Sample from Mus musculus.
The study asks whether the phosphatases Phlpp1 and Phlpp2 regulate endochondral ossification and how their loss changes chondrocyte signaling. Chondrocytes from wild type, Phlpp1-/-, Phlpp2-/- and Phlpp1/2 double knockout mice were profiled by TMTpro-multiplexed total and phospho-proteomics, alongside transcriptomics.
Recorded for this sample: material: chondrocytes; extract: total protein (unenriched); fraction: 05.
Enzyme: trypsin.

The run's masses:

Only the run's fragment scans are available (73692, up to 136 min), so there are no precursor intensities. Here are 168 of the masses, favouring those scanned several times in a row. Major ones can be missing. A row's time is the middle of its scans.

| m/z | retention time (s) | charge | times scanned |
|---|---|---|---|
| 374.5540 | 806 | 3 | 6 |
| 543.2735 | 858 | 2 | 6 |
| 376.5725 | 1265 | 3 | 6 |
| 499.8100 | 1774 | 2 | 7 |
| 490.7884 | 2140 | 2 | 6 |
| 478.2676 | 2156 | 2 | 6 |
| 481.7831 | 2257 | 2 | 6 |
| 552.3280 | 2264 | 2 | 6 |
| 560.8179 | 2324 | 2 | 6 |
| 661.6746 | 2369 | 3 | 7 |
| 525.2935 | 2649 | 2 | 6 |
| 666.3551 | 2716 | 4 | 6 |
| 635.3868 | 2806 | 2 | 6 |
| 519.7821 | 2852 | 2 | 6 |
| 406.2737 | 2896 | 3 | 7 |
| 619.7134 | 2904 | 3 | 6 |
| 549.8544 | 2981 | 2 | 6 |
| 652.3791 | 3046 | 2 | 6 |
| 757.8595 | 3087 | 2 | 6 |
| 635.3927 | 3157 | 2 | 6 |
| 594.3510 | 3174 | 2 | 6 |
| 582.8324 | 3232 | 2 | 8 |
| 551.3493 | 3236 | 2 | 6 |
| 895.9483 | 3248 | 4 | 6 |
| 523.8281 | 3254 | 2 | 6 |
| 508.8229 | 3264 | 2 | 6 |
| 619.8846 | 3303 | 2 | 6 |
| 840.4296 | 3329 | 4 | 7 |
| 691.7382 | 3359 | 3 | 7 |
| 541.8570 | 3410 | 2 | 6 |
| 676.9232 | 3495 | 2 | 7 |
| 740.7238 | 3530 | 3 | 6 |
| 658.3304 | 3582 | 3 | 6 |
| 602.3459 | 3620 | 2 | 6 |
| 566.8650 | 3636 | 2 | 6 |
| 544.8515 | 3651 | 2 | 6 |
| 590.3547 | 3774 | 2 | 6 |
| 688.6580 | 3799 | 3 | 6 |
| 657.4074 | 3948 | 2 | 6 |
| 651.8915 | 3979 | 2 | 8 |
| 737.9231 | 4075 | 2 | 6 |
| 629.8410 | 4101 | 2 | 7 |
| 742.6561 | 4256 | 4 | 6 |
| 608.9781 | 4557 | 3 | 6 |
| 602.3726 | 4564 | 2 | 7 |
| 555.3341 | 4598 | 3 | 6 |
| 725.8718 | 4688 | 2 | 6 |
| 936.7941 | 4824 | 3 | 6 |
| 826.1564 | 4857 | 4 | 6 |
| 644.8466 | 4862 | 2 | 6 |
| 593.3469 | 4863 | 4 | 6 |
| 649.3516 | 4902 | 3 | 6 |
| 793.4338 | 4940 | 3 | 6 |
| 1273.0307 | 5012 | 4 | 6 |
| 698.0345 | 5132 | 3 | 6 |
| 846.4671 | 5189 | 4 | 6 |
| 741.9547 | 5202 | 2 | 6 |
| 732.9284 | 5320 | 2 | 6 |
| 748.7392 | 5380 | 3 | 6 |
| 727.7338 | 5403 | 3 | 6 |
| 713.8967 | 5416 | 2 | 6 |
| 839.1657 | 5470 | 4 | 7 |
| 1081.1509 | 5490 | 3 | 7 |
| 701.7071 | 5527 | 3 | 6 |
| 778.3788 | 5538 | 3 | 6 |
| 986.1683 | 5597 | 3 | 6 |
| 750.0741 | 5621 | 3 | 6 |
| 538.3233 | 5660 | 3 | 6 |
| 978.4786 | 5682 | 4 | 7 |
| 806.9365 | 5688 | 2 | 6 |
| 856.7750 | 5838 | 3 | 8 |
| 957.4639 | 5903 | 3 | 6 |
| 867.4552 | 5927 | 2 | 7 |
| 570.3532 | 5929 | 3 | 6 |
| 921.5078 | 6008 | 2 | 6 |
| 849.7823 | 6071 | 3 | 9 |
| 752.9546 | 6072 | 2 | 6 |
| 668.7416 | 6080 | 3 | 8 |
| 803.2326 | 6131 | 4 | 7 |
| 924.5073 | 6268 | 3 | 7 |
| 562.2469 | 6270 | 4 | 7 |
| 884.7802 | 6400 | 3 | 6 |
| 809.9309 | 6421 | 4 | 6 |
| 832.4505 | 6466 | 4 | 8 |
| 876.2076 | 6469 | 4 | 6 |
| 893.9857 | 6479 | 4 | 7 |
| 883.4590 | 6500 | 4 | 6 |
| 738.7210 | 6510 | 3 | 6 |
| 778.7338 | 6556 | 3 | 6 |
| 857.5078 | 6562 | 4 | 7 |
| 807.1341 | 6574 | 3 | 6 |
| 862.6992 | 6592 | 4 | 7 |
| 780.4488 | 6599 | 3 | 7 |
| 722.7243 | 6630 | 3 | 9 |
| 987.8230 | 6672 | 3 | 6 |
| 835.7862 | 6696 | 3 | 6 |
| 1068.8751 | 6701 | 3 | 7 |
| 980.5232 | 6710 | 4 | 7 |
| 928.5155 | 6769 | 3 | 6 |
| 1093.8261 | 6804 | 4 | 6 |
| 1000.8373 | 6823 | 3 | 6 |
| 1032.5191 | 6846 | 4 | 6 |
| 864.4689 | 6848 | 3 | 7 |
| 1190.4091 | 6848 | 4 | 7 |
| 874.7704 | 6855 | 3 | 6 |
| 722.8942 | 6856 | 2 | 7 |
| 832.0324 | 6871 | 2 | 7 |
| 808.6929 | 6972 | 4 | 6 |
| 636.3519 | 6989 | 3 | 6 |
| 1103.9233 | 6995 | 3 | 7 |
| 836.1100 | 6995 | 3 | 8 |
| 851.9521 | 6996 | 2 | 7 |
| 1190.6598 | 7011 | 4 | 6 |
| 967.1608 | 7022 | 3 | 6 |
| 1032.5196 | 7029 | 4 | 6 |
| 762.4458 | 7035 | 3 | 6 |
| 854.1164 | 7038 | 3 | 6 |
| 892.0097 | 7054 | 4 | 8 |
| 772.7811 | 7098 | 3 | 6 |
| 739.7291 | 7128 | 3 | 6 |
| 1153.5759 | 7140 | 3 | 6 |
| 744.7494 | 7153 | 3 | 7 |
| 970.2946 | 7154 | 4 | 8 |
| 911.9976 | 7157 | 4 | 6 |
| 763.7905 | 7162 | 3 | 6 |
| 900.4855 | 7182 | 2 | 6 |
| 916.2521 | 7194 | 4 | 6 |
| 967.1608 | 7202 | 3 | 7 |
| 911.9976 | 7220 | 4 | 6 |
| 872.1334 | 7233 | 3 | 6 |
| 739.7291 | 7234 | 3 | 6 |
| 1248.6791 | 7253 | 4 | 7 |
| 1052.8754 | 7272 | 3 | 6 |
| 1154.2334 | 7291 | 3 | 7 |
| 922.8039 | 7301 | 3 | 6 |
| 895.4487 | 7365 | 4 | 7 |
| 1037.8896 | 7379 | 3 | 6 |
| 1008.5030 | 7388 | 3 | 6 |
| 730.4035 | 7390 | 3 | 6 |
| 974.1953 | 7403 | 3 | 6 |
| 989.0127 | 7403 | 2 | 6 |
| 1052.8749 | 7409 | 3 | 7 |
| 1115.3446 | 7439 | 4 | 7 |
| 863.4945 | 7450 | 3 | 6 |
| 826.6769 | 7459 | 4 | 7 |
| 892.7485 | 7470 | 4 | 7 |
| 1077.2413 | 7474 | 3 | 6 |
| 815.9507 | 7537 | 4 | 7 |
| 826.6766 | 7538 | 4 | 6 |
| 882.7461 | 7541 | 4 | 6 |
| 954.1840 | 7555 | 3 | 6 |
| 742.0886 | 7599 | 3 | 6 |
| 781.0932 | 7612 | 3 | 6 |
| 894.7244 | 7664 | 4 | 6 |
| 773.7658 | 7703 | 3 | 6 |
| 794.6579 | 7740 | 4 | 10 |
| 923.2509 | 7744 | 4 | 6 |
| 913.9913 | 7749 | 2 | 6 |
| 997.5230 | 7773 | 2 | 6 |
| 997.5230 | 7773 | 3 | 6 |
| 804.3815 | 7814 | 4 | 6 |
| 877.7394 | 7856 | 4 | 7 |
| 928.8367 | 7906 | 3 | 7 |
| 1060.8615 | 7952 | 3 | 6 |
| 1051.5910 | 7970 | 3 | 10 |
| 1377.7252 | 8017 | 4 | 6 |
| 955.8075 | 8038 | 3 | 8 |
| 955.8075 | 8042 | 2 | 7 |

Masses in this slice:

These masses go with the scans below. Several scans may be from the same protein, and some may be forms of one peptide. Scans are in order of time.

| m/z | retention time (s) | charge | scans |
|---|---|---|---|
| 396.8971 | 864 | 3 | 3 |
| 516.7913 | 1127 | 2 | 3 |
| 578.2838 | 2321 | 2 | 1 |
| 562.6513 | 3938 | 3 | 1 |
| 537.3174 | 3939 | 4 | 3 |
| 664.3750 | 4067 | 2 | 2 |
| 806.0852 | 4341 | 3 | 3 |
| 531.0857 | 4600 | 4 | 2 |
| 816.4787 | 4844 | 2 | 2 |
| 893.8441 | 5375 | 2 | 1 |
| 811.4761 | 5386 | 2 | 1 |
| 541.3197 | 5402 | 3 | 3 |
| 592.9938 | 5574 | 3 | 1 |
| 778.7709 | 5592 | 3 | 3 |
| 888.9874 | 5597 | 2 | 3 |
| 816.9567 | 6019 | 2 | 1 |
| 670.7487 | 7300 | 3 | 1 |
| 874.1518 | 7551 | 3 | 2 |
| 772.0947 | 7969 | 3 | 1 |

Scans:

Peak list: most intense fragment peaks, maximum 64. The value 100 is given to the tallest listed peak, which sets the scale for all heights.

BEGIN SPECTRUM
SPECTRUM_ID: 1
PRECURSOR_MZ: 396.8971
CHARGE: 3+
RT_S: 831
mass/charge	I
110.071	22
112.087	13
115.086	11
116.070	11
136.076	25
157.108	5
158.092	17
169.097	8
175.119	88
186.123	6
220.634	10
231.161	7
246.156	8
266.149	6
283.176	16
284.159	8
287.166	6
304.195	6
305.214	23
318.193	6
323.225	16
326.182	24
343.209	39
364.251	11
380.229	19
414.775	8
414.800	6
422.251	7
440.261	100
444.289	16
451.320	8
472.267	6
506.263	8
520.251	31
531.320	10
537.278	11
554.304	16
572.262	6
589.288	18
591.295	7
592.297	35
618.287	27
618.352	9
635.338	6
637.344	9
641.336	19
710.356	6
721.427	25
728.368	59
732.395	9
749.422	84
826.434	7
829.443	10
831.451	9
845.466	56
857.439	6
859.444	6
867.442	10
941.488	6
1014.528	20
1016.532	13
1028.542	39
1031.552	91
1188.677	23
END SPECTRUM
Best match: (tmtpro)-RSSNPPAR
Certainty: 0.99
Alternative assignments: none found
From: Eukaryotic translation initiation factor 4B (Eif4b, Q8BGD9)
Peak identities:
175.119: y1
246.156: y2
343.209: y3
440.261: y4
220.634: y4^2+
554.304: y5
641.336: y6
728.368: y7
231.161: b1^2+
318.193: b3^2+
749.422: b4
472.267: b6^2+
157.108: y1-H2O
158.092: y1-NH3
326.182: y3-NH3
422.251: y4-H2O
537.278: y5-NH3
710.356: y7-H2O
531.320: b2-NH3
618.352: b3-NH3
732.395: b4-NH3
829.443: b5-NH3
721.427: a4
1188.677: precursor
169.097: int. PA
266.149: int. PPA
112.087: imm. R-NH3
305.214: cleaved tag

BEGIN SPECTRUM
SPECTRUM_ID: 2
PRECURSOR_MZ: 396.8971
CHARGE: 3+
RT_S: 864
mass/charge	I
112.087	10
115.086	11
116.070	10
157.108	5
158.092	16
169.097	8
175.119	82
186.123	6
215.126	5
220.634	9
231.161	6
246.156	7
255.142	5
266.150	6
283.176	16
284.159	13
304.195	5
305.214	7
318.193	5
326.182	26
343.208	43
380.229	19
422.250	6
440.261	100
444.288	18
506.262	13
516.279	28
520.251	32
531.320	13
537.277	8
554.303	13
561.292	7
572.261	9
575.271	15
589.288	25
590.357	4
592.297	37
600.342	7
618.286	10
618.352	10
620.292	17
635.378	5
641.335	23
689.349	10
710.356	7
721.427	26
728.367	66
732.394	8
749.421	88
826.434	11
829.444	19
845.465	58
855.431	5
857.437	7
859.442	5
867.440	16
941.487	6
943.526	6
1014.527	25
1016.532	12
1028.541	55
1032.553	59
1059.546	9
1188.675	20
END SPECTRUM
The same precursor as scan 1. Recurring here: scan 1's y1, y2, y3, y4, y4^2+, y5, y6 and y7.
Best match: (tmtpro)-RSSNPPAR
Certainty: 0.99
Alternative assignments: none found
From: Eukaryotic translation initiation factor 4B (Eif4b, Q8BGD9)
Peak identities:
175.119: y1
246.156: y2
343.208: y3
440.261: y4
220.634: y4^2+
554.303: y5
641.335: y6
728.367: y7
231.161: b1^2+
635.378: b3
318.193: b3^2+
749.421: b4
943.526: b6
157.108: y1-H2O
158.092: y1-NH3
326.182: y3-NH3
422.250: y4-H2O
537.277: y5-NH3
710.356: y7-H2O
531.320: b2-NH3
618.352: b3-NH3
732.394: b4-NH3
829.444: b5-NH3
721.427: a4
1188.675: precursor
169.097: int. PA
266.150: int. PPA
112.087: imm. R-NH3
305.214: cleaved tag

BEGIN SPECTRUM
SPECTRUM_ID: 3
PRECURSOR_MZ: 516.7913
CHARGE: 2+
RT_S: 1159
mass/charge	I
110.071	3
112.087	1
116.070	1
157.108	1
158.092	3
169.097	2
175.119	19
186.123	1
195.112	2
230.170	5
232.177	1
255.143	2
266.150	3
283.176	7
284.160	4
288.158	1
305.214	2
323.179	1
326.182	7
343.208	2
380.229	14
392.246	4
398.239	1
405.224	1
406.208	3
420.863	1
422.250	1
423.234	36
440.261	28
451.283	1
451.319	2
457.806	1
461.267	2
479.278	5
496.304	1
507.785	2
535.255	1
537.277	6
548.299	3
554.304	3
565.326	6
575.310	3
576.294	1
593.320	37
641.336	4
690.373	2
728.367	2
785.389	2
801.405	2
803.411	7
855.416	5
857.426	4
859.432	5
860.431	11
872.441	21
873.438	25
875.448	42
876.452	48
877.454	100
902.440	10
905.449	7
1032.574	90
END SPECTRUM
Compared with scan 1, the neutral mass is about 156.10 Da lighter. Shared peaks include that scan's y1, y3, y4, y5 and y6. Moved by the same mass: that scan's b4 to 593.320 (b3 here).
Best match: (tmtpro)-SSNPPAR
Certainty: 0.98
Alternative assignments: none found
From: Eukaryotic translation initiation factor 4B (Eif4b, Q8BGD9) (or a close relative)
Peak identities:
175.119: y1
343.208: y3
440.261: y4
554.304: y5
641.336: y6
392.246: b1
479.278: b2
593.320: b3
690.373: b4
157.108: y1-H2O
158.092: y1-NH3
326.182: y3-NH3
422.250: y4-H2O
423.234: y4-NH3
537.277: y5-NH3
461.267: b2-H2O
575.310: b3-H2O
576.294: b3-NH3
451.283: a2
565.326: a3
507.785: precursor-H2O^2+
1032.574: precursor
266.150: int. PPA
112.087: imm. R-NH3
305.214: cleaved tag

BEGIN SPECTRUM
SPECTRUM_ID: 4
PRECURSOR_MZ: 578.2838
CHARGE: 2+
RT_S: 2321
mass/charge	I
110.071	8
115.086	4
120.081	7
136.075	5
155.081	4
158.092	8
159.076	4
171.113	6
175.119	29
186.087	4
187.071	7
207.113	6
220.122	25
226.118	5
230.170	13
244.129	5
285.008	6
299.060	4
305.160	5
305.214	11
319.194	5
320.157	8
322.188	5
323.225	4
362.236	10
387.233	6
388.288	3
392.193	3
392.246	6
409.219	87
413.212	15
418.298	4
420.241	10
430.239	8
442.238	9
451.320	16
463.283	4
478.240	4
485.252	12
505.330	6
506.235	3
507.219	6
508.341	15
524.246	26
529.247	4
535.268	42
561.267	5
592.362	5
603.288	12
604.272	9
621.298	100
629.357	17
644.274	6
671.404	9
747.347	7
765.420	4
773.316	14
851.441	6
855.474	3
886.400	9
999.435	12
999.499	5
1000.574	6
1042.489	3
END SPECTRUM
Best match: (tmtpro)-DDPN(deam)SFR
Certainty: 0.99
Alternative assignments: none found
From: Protein transport protein Sec23A (Sec23a, Q01405)
Peak identities:
175.119: y1
322.188: y2
409.219: y3
524.246: y4
621.298: y5
420.241: b1
535.268: b2
747.347: b4
158.092: y1-NH3
305.160: y2-NH3
392.193: y3-NH3
506.235: y4-H2O
507.219: y4-NH3
603.288: y5-H2O
604.272: y5-NH3
392.246: a1
120.081: imm. F
305.214: cleaved tag

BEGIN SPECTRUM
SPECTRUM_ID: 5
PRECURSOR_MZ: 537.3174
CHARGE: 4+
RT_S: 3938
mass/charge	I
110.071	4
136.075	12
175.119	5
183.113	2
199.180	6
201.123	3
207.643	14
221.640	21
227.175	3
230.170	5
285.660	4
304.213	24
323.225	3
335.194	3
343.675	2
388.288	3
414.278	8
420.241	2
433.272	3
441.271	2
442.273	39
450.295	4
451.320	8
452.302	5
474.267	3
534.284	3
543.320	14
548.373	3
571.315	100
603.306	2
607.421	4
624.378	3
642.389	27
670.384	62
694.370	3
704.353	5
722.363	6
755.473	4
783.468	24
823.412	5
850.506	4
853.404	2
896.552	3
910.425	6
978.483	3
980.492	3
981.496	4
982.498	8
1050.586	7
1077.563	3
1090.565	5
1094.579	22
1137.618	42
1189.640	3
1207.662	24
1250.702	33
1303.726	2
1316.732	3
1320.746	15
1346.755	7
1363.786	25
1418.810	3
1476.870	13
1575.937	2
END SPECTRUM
Best match: (tmtpro)-HEVLLISAEQDK(tmtpro)R
Certainty: 0.99
Alternative assignments: none found
From: Vigilin (Hdlbp, Q8VDJ3)
Peak identities:
175.119: y1
607.421: y2
304.213: y2^2+
850.506: y4
1050.586: y6
1137.618: y7
1250.702: y8
1363.786: y9
1476.870: y10
1575.937: y11
442.273: b1
221.640: b1^2+
571.315: b2
670.384: b3
783.468: b4
896.552: b5
1346.755: y9-NH3
414.278: a1
543.320: a2
642.389: a3
755.473: a4
183.113: int. IS-H2O
199.180: int. LL-CO
201.123: int. IS
227.175: int. LL
110.071: imm. H

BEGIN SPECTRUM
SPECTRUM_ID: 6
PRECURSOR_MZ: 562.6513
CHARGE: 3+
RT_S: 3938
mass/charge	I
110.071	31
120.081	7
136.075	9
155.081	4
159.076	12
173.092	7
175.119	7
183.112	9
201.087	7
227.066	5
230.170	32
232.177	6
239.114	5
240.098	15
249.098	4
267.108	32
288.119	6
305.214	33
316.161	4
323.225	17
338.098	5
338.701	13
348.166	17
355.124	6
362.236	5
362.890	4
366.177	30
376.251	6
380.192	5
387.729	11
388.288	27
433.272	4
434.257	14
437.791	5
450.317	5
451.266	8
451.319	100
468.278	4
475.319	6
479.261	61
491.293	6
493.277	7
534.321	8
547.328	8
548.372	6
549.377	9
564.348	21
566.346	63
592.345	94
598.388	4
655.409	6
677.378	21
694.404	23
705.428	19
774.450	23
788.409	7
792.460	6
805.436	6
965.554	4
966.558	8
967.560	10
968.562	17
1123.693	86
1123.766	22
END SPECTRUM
Best match: HEVLLISAEQDK(tmtpro)
Certainty: 0.99
Alternative assignments: none found
From: Vigilin (Hdlbp, Q8VDJ3)
Peak identities:
451.319: y1
566.346: y2
694.404: y3
267.108: b2
366.177: b3
479.261: b4
592.345: b5
705.428: b6
792.460: b7
677.378: y3-NH3
338.701: y3-H2O^2+
805.436: y4-H2O
249.098: b2-H2O
348.166: b3-H2O
774.450: b7-H2O
387.729: b7-H2O^2+
239.114: a2
451.266: a4
564.348: a5
159.076: int. SA
173.092: int. AE-CO
201.087: int. AE
288.119: int. SAE
110.071: imm. H
305.214: cleaved tag

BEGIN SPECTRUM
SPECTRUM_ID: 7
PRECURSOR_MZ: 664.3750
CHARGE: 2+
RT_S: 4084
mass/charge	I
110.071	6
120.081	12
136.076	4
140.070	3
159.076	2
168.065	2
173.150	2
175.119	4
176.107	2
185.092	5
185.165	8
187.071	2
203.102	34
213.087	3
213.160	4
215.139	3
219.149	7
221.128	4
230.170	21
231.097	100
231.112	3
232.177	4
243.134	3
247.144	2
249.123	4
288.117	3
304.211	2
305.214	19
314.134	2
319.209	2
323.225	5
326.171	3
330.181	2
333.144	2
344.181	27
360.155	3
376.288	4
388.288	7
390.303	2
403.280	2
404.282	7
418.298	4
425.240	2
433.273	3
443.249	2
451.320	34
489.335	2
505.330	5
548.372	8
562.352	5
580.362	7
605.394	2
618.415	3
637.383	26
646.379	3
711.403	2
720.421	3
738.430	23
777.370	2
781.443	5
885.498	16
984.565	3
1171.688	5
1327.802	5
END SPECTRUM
Best match: TEIVFTGEK(tmtpro)
Certainty: 0.99
Alternative assignments: none found
From: Vigilin (Hdlbp, Q8VDJ3)
Peak identities:
451.320: y1
580.362: y2
637.383: y3
738.430: y4
885.498: y5
984.565: y6
231.097: b2
344.181: b3
443.249: b4
562.352: y2-H2O
720.421: y4-H2O
213.087: b2-H2O
326.171: b3-H2O
425.240: b4-H2O
203.102: a2
159.076: int. TG
185.165: int. IV-CO
187.071: int. GE
213.160: int. IV
215.139: int. EI-CO
219.149: int. VF-CO
221.128: int. FT-CO
231.112: int. FT-H2O
243.134: int. EI
247.144: int. VF
249.123: int. FT
288.117: int. TGE
120.081: imm. F
305.214: cleaved tag

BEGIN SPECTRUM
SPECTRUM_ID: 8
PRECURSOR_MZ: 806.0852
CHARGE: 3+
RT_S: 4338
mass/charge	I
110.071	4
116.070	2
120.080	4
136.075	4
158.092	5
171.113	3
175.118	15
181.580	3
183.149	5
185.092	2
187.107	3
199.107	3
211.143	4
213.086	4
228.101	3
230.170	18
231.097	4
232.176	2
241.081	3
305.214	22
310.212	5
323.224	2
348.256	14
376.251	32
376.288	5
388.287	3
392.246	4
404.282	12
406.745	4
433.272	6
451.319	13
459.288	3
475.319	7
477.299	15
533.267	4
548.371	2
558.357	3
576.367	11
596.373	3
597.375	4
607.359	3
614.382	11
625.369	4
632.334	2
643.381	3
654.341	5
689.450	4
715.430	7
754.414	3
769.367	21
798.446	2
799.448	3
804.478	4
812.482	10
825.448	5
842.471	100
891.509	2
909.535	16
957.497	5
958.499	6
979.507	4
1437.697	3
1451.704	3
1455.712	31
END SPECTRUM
Best match: (tmtpro)-VATLN(deam)SEEENDPPTYK(tmtpro)
Certainty: 0.98
Alternative assignments: none found
From: Vigilin (Hdlbp, Q8VDJ3)
Peak identities:
451.319: y1
614.382: y2
715.430: y3
812.482: y4
406.745: y4^2+
909.535: y5
404.282: b1
475.319: b2
576.367: b3
689.450: b4
804.478: b5
891.509: b6
596.373: y2-H2O
558.357: b3-H2O
376.288: a1
548.371: a3
136.075: imm. Y
305.214: cleaved tag

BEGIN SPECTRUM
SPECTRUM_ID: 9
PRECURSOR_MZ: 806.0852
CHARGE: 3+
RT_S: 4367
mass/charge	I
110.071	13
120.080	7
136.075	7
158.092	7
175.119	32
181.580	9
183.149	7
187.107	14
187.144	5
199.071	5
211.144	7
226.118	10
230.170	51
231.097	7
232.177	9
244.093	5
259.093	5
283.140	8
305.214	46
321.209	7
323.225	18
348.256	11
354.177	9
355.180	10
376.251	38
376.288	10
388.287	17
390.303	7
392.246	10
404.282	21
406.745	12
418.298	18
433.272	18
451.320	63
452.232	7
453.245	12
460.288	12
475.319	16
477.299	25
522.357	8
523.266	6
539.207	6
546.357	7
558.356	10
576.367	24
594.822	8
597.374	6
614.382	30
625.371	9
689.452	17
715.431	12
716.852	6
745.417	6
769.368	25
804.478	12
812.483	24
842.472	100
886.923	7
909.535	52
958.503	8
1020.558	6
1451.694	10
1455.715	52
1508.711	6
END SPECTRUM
Same precursor as scan 8 and at about the same time. Recurring here: scan 8's b4, b5, y1, y2, y3, y4, y4^2+ and y5.
Best match: (tmtpro)-VATLN(deam)SEEENDPPTYK(tmtpro)
Certainty: 0.98
Alternative assignments: none found
From: Vigilin (Hdlbp, Q8VDJ3)
Peak identities:
451.320: y1
614.382: y2
715.431: y3
812.483: y4
406.745: y4^2+
909.535: y5
404.282: b1
475.319: b2
576.367: b3
689.452: b4
804.478: b5
1020.558: b7
1508.711: y10-NH3
558.356: b3-H2O
376.288: a1
136.075: imm. Y
305.214: cleaved tag

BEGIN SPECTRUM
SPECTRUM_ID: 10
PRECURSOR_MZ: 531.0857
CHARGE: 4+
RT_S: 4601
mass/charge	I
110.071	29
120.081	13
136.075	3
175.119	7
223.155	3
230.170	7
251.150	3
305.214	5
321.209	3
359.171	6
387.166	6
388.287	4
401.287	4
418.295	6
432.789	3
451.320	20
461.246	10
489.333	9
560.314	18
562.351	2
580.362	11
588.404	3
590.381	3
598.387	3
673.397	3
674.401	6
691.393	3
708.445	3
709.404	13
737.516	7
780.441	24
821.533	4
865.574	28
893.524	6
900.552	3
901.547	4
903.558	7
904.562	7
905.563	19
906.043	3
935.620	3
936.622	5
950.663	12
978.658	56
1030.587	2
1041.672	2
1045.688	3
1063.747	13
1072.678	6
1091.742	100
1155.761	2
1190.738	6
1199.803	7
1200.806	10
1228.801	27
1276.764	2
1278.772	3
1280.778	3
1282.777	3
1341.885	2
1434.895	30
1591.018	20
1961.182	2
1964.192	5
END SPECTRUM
Best match: (tmtpro)-K(tmtpro)QLLHLAEEK(tmtpro)
Certainty: 0.99
Alternative assignments: none found
From: Vigilin (Hdlbp, Q8VDJ3)
Peak identities:
451.320: y1
580.362: y2
709.404: y3
780.441: y4
893.524: y5
1030.587: y6
737.516: b1
865.574: b2
978.658: b3
1091.742: b4
1228.801: b5
1341.885: b6
562.351: y2-H2O
691.393: y3-H2O
950.663: a3
1063.747: a4
1200.806: a5
223.155: int. LH-CO
251.150: int. LH
110.071: imm. H
305.214: cleaved tag

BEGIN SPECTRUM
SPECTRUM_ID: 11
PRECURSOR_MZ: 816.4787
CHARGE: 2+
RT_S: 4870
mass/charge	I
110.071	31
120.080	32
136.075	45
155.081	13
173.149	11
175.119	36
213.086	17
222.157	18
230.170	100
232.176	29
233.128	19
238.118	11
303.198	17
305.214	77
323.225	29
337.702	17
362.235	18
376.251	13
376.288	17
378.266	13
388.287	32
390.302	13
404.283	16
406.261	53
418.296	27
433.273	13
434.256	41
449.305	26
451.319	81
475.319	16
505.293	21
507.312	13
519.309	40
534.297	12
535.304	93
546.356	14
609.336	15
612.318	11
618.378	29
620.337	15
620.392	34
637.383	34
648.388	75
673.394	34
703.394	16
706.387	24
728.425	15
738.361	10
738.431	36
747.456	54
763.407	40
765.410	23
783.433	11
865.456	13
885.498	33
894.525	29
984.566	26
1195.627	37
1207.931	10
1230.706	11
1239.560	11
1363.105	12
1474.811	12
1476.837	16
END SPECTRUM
Against scan 7, the neutral mass is about 304.21 Da heavier. The peaks in common include that scan's y1, y3, y4, y5 and y6. Shifted by that mass: that scan's b2 to 535.304, b3 to 648.388, b4 to 747.456.
Best match: (tmtpro)-TEIVFTGEK(tmtpro)
Certainty: 0.99
Alternative assignments: none found
From: Vigilin (Hdlbp, Q8VDJ3)
Peak identities:
451.319: y1
637.383: y3
738.431: y4
885.498: y5
984.566: y6
406.261: b1
535.304: b2
648.388: b3
747.456: b4
894.525: b5
378.266: a1
507.312: a2
620.392: a3
120.080: imm. F
305.214: cleaved tag

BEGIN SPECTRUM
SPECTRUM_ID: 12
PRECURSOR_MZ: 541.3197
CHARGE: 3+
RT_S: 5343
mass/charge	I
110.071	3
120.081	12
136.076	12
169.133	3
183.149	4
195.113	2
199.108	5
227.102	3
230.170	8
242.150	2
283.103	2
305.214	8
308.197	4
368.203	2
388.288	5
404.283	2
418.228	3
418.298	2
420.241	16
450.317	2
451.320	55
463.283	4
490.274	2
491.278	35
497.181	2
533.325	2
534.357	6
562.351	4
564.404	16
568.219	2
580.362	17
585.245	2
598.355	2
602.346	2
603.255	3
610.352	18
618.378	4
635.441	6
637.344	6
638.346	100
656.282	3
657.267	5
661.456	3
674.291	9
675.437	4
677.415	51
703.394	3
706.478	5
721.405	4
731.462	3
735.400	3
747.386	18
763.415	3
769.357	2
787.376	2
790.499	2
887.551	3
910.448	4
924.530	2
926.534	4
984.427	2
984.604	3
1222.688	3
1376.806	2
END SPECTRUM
Best match: (tmtpro)-DAFPPLPEK(tmtpro)
Certainty: 0.99
Alternative assignments: none found
From: Vigilin (Hdlbp, Q8VDJ3)
Peak identities:
451.320: y1
580.362: y2
677.415: y3
790.499: y4
887.551: y5
984.604: y6
420.241: b1
491.278: b2
638.346: b3
735.400: b4
562.351: y2-H2O
463.283: a2
610.352: a3
195.113: int. PP
199.108: int. PE-CO
227.102: int. PE
308.197: int. PPL
120.081: imm. F
305.214: cleaved tag

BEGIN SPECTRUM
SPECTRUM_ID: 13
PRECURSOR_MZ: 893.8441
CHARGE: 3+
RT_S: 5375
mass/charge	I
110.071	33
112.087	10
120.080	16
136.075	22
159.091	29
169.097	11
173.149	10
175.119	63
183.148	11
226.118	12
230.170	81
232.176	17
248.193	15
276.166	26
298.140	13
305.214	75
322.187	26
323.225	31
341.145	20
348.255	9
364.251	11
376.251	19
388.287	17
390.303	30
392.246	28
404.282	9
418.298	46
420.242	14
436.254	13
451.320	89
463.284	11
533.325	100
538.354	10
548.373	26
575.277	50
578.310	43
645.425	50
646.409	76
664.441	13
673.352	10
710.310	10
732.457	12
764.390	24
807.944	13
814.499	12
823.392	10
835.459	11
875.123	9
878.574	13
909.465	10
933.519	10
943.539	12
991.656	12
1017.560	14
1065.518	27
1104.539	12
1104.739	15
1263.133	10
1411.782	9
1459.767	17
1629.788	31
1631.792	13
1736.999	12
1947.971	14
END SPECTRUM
Best match: (tmtpro)-IDLPAENSNSETIIITGK(tmtpro)R
Certainty: 0.99
Alternative assignments: none found
From: Vigilin (Hdlbp, Q8VDJ3)
Peak identities:
175.119: y1
664.441: y3
878.574: y5
991.656: y6
1104.739: y7
933.519: y14^2+
1017.560: y16^2+
418.298: b1
533.325: b2
646.409: b3
814.499: b5
943.539: b6
390.303: a1
298.140: int. PAE
112.087: imm. R-NH3
305.214: cleaved tag

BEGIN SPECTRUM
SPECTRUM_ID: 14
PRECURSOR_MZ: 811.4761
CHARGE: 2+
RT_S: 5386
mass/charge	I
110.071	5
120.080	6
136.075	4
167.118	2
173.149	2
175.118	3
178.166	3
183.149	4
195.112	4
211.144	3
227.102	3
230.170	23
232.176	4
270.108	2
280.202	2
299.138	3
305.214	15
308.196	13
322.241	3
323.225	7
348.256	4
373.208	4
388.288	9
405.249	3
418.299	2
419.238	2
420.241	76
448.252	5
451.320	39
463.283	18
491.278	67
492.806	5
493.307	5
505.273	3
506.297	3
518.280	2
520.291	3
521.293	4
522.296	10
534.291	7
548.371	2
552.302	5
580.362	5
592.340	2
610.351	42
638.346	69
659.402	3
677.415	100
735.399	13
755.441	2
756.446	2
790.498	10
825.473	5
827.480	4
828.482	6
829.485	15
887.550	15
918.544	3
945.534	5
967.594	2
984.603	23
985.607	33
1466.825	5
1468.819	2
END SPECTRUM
The same neutral mass as scan 12, at another charge. The peaks in common include that scan's b3, b4, y1, y2, y3, y4, y5 and y6.
Best match: (tmtpro)-DAFPPLPEK(tmtpro)
Certainty: 0.99
Alternative assignments: none found
From: Vigilin (Hdlbp, Q8VDJ3)
Peak identities:
451.320: y1
580.362: y2
677.415: y3
790.498: y4
887.550: y5
984.603: y6
492.806: y6^2+
420.241: b1
491.278: b2
638.346: b3
735.399: b4
945.534: b6
659.402: y3-H2O
463.283: a2
610.351: a3
167.118: int. PP-CO
183.149: int. PL-CO
195.112: int. PP
211.144: int. PL
227.102: int. PE
308.196: int. PPL
405.249: int. PPLP
534.291: int. PPLPE
120.080: imm. F
305.214: cleaved tag
493.307: y6^2+ iso1

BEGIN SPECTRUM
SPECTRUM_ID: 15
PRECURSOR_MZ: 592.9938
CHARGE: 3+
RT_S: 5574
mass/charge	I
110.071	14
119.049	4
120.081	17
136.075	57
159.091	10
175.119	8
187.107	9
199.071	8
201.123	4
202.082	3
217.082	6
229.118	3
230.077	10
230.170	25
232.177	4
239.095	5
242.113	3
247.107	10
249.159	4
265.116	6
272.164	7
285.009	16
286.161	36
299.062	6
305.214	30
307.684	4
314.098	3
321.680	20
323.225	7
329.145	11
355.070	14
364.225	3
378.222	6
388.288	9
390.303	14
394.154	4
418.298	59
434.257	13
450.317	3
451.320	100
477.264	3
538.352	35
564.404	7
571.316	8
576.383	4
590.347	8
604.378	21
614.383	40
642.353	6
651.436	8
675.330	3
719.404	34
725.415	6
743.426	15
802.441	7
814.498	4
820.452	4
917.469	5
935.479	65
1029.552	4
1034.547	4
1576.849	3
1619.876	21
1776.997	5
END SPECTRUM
Best match: (tmtpro)-LWDTDVEYK(tmtpro)
Certainty: 0.99
Alternative assignments: none found
From: Transducin beta-like protein 2 (Tbl2, Q9R099)
Peak identities:
451.320: y1
614.383: y2
743.426: y3
418.298: b1
604.378: b2
719.404: b3
820.452: b4
935.479: b5
1034.547: b6
725.415: y3-H2O
802.441: b4-H2O
917.469: b5-H2O
390.303: a1
576.383: a2
199.071: int. DT-H2O
201.123: int. VE-CO
217.082: int. DT
229.118: int. VE
136.075: imm. Y
159.091: imm. W
305.214: cleaved tag

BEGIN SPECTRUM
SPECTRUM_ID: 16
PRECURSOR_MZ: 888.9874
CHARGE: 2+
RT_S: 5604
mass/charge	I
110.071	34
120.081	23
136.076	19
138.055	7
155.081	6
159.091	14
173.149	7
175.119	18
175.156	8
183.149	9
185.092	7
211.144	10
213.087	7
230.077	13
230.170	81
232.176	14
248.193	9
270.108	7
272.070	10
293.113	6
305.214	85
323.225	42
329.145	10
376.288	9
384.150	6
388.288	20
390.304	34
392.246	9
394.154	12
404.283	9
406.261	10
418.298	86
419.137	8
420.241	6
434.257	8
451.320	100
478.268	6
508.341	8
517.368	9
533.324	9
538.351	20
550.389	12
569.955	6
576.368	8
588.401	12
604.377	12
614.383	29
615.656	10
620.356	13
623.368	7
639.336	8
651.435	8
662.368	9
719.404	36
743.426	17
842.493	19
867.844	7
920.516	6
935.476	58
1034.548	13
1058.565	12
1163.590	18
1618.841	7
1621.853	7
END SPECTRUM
The same neutral mass as scan 15, in a different charge state. The peaks in common include that scan's b1, b2, b3, b5, b6, y1, y2 and y3.
Best match: (tmtpro)-LWDTDVEYK(tmtpro)
Certainty: 0.99
Alternative assignments: none found
From: Transducin beta-like protein 2 (Tbl2, Q9R099)
Peak identities:
451.320: y1
614.383: y2
743.426: y3
842.493: y4
1058.565: y6
418.298: b1
604.377: b2
719.404: b3
935.476: b5
1034.548: b6
1163.590: b7
390.304: a1
293.113: int. EY
136.076: imm. Y
159.091: imm. W
305.214: cleaved tag

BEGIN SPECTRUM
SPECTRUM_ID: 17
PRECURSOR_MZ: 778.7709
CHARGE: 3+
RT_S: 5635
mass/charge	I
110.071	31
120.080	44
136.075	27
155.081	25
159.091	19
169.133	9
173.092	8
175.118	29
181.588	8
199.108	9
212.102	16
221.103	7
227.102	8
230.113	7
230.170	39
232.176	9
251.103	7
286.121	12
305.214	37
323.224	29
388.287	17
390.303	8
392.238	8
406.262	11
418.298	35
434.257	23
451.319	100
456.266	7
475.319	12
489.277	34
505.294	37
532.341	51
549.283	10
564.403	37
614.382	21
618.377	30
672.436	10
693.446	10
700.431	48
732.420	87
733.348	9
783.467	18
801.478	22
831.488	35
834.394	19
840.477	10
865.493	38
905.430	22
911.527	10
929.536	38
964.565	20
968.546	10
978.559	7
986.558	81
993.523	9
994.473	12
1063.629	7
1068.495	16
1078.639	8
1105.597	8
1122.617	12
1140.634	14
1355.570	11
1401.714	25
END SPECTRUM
Best match: (tmtpro)-IGGPATQGPGMVVGDELK(tmtpro)
Certainty: 0.99
Alternative assignments: none found
From: Protein transport protein Sec23A (Sec23a, Q01405)
Peak identities:
451.319: y1
564.403: y2
693.446: y3
865.493: y5
964.565: y6
1063.629: y7
418.298: b1
475.319: b2
532.341: b3
700.431: b5
801.478: b6
929.536: b7
986.558: b8
1140.634: b10
783.467: b6-H2O
911.527: b7-H2O
968.546: b8-H2O
1122.617: b10-H2O
390.303: a1
672.436: a5
212.102: int. GGP
286.121: int. PGM
305.214: cleaved tag

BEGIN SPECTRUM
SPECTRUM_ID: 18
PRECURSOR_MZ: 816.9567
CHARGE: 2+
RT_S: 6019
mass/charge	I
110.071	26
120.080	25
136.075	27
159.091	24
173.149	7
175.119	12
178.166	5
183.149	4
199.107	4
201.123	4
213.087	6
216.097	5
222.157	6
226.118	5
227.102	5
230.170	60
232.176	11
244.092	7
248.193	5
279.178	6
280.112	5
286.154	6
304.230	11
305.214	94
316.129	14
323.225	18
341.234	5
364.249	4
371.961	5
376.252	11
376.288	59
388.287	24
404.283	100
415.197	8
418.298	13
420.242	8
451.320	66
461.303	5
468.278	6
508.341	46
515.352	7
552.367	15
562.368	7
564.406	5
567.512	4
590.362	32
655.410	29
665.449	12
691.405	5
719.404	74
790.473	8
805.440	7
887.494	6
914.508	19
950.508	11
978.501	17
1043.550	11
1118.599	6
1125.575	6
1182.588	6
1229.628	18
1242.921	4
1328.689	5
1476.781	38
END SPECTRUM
Best match: (tmtpro)-VWEVC(cam)FGK(tmtpro)
Certainty: 0.99
Alternative assignments: none found
From: Transducin beta-like protein 2 (Tbl2, Q9R099)
Peak identities:
451.320: y1
508.341: y2
655.410: y3
914.508: y5
1043.550: y6
1229.628: y7
404.283: b1
590.362: b2
719.404: b3
978.501: b5
1125.575: b6
1182.588: b7
376.288: a1
562.368: a2
691.405: a3
950.508: a5
316.129: int. WE
415.197: int. WEV
120.080: imm. F
159.091: imm. W
305.214: cleaved tag

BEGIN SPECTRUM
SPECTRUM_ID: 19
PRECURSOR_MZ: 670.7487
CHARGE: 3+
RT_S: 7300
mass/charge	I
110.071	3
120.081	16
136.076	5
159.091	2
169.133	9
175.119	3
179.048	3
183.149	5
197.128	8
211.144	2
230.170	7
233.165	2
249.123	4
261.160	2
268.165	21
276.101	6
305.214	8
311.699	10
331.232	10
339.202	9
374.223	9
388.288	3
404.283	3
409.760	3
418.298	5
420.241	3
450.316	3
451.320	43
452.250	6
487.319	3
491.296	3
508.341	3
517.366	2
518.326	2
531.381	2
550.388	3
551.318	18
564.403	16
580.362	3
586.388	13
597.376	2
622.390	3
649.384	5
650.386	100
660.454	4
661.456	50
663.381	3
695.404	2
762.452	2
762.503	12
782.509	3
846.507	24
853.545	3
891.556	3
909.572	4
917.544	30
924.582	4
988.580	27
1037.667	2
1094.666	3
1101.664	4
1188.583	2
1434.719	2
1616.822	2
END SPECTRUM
Best match: (tmtpro)-M(ox)VVPVAALFTPLK(tmtpro)
Certainty: 0.99
Alternative assignments: none found
From: Protein transport protein Sec23A (Sec23a, Q01405)
Peak identities:
451.320: y1
564.403: y2
661.456: y3
331.232: y3^2+
762.503: y4
909.572: y5
452.250: b1
551.318: b2
650.386: b3
846.507: b5
917.544: b6
988.580: b7
1101.664: b8
891.556: y5-H2O
487.319: b2-CH4SO
586.388: b3-CH4SO
782.509: b5-CH4SO
853.545: b6-CH4SO
924.582: b7-CH4SO
1037.667: b8-CH4SO
622.390: a3
169.133: int. VP-CO
183.149: int. PL-CO
197.128: int. VP
211.144: int. PL
233.165: int. LF-CO
249.123: int. FT
261.160: int. LF
268.165: int. PVA
339.202: int. PVAA
120.081: imm. F
305.214: cleaved tag

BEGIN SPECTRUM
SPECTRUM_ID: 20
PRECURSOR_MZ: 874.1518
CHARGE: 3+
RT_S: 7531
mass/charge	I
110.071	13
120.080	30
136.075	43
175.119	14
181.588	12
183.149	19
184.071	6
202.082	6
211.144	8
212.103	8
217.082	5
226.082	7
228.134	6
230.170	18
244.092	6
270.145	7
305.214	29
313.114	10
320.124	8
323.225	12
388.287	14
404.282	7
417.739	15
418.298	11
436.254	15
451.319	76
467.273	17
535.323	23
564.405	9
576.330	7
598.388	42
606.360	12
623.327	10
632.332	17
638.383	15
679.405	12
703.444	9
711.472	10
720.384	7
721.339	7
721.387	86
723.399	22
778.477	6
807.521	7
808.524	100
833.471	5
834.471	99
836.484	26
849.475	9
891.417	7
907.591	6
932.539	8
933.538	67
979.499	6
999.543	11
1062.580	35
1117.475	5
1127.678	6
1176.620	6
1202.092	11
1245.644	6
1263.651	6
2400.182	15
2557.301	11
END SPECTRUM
Best match: (tmtpro)-MVADLVENSYSISVPIFK(tmtpro)
Certainty: 0.90
Alternative assignments: none found
From: Vigilin (Hdlbp, Q8VDJ3)
Peak identities:
451.319: y1
598.388: y2
711.472: y3
808.524: y4
907.591: y5
679.405: y9^2+
436.254: b1
535.323: b2
606.360: b3
721.387: b4
834.471: b5
933.538: b6
1062.580: b7
1176.620: b8
1263.651: b9
999.543: y15-NH3^2+
1245.644: b9-H2O
183.149: int. PI-CO
184.071: int. NS-H2O
202.082: int. NS
211.144: int. PI
226.082: int. EN-H2O
244.092: int. EN
120.080: imm. F
136.075: imm. Y
305.214: cleaved tag

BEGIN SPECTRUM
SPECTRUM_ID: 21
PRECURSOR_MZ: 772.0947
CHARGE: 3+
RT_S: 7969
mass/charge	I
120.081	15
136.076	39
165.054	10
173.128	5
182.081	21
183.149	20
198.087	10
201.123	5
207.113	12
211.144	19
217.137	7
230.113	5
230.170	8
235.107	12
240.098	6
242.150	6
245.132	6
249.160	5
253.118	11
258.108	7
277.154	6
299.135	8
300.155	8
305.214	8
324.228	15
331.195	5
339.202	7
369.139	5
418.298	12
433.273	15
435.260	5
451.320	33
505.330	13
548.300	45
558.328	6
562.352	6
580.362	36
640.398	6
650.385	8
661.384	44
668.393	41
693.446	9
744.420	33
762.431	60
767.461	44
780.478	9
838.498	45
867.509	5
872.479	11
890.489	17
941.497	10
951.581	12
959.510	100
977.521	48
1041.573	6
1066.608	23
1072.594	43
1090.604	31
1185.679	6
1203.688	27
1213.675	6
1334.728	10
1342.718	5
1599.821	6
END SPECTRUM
Best match: (tmtpro)-QDLTQSLIMIQPILYAY
Certainty: 0.99
Alternative assignments: none found
From: Protein transport protein Sec23A (Sec23a, Q01405)
Peak identities:
182.081: y1
253.118: y2
433.273: b1
548.300: b2
661.384: b3
762.431: b4
890.489: b5
977.521: b6
1090.604: b7
1203.688: b8
1334.728: b9
235.107: y2-H2O
744.420: b4-H2O
872.479: b5-H2O
959.510: b6-H2O
1072.594: b7-H2O
1185.679: b8-H2O
173.128: int. SL-CO
183.149: int. PI-CO
201.123: int. SL
211.144: int. PI
217.137: int. IM-CO
230.113: int. TQ
242.150: int. IQ
245.132: int. IM
249.160: int. LY-CO
277.154: int. LY
324.228: int. PIL
339.202: int. IQP
558.328: int. PILYA
136.076: imm. Y
305.214: cleaved tag

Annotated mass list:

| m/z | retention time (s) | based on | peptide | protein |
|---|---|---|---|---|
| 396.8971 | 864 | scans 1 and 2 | (tmtpro)-RSSNPPAR | Eif4b |
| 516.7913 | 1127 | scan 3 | (tmtpro)-SSNPPAR | Eif4b (or a close relative) |
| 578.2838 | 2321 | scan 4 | (tmtpro)-DDPN(deam)SFR | Sec23a |
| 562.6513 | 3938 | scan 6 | HEVLLISAEQDK(tmtpro) | Hdlbp |
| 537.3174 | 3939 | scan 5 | (tmtpro)-HEVLLISAEQDK(tmtpro)R | Hdlbp |
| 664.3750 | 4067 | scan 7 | TEIVFTGEK(tmtpro) | Hdlbp |
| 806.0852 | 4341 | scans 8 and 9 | (tmtpro)-VATLN(deam)SEEENDPPTYK(tmtpro) | Hdlbp |
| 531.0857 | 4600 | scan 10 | (tmtpro)-K(tmtpro)QLLHLAEEK(tmtpro) | Hdlbp |
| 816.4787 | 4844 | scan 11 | (tmtpro)-TEIVFTGEK(tmtpro) | Hdlbp |
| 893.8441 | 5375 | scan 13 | (tmtpro)-IDLPAENSNSETIIITGK(tmtpro)R | Hdlbp |
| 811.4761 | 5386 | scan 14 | (tmtpro)-DAFPPLPEK(tmtpro) | Hdlbp |
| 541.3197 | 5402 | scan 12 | (tmtpro)-DAFPPLPEK(tmtpro) | Hdlbp |
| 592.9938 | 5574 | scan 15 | (tmtpro)-LWDTDVEYK(tmtpro) | Tbl2 |
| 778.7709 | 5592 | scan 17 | (tmtpro)-IGGPATQGPGMVVGDELK(tmtpro) | Sec23a |
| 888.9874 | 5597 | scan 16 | (tmtpro)-LWDTDVEYK(tmtpro) | Tbl2 |
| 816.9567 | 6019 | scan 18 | (tmtpro)-VWEVC(cam)FGK(tmtpro) | Tbl2 |
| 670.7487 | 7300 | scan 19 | (tmtpro)-M(ox)VVPVAALFTPLK(tmtpro) | Sec23a |
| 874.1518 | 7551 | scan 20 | (tmtpro)-MVADLVENSYSISVPIFK(tmtpro) | Hdlbp |
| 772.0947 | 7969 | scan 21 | (tmtpro)-QDLTQSLIMIQPILYAY | Sec23a |

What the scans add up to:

- Scans 1, 2 and 3: 2 peptides of Eukaryotic translation initiation factor 4B (Eif4b, Q8BGD9). These scans cover residues 487-494 of its 611 residues. 1 of the peptides could also come from a close relative.
- Scans 4, 17, 19 and 21: 4 peptides of Protein transport protein Sec23A (Sec23a, Q01405). These scans cover residues 34-46, 290-307, 563-569 and 610-626 of its 765 residues.
- Scans 5, 6, 7, 8, 9, 10, 11, 12, 13, 14 and 20: 8 peptides of Vigilin (Hdlbp, Q8VDJ3). These scans cover residues 26-50, 210-222, 266-274, 573-590, 615-633 and 714-723 of its 1268 residues.
- Scans 15, 16 and 18: 2 peptides of Transducin beta-like protein 2 (Tbl2, Q9R099). These scans cover residues 251-258 and 301-309 of its 442 residues.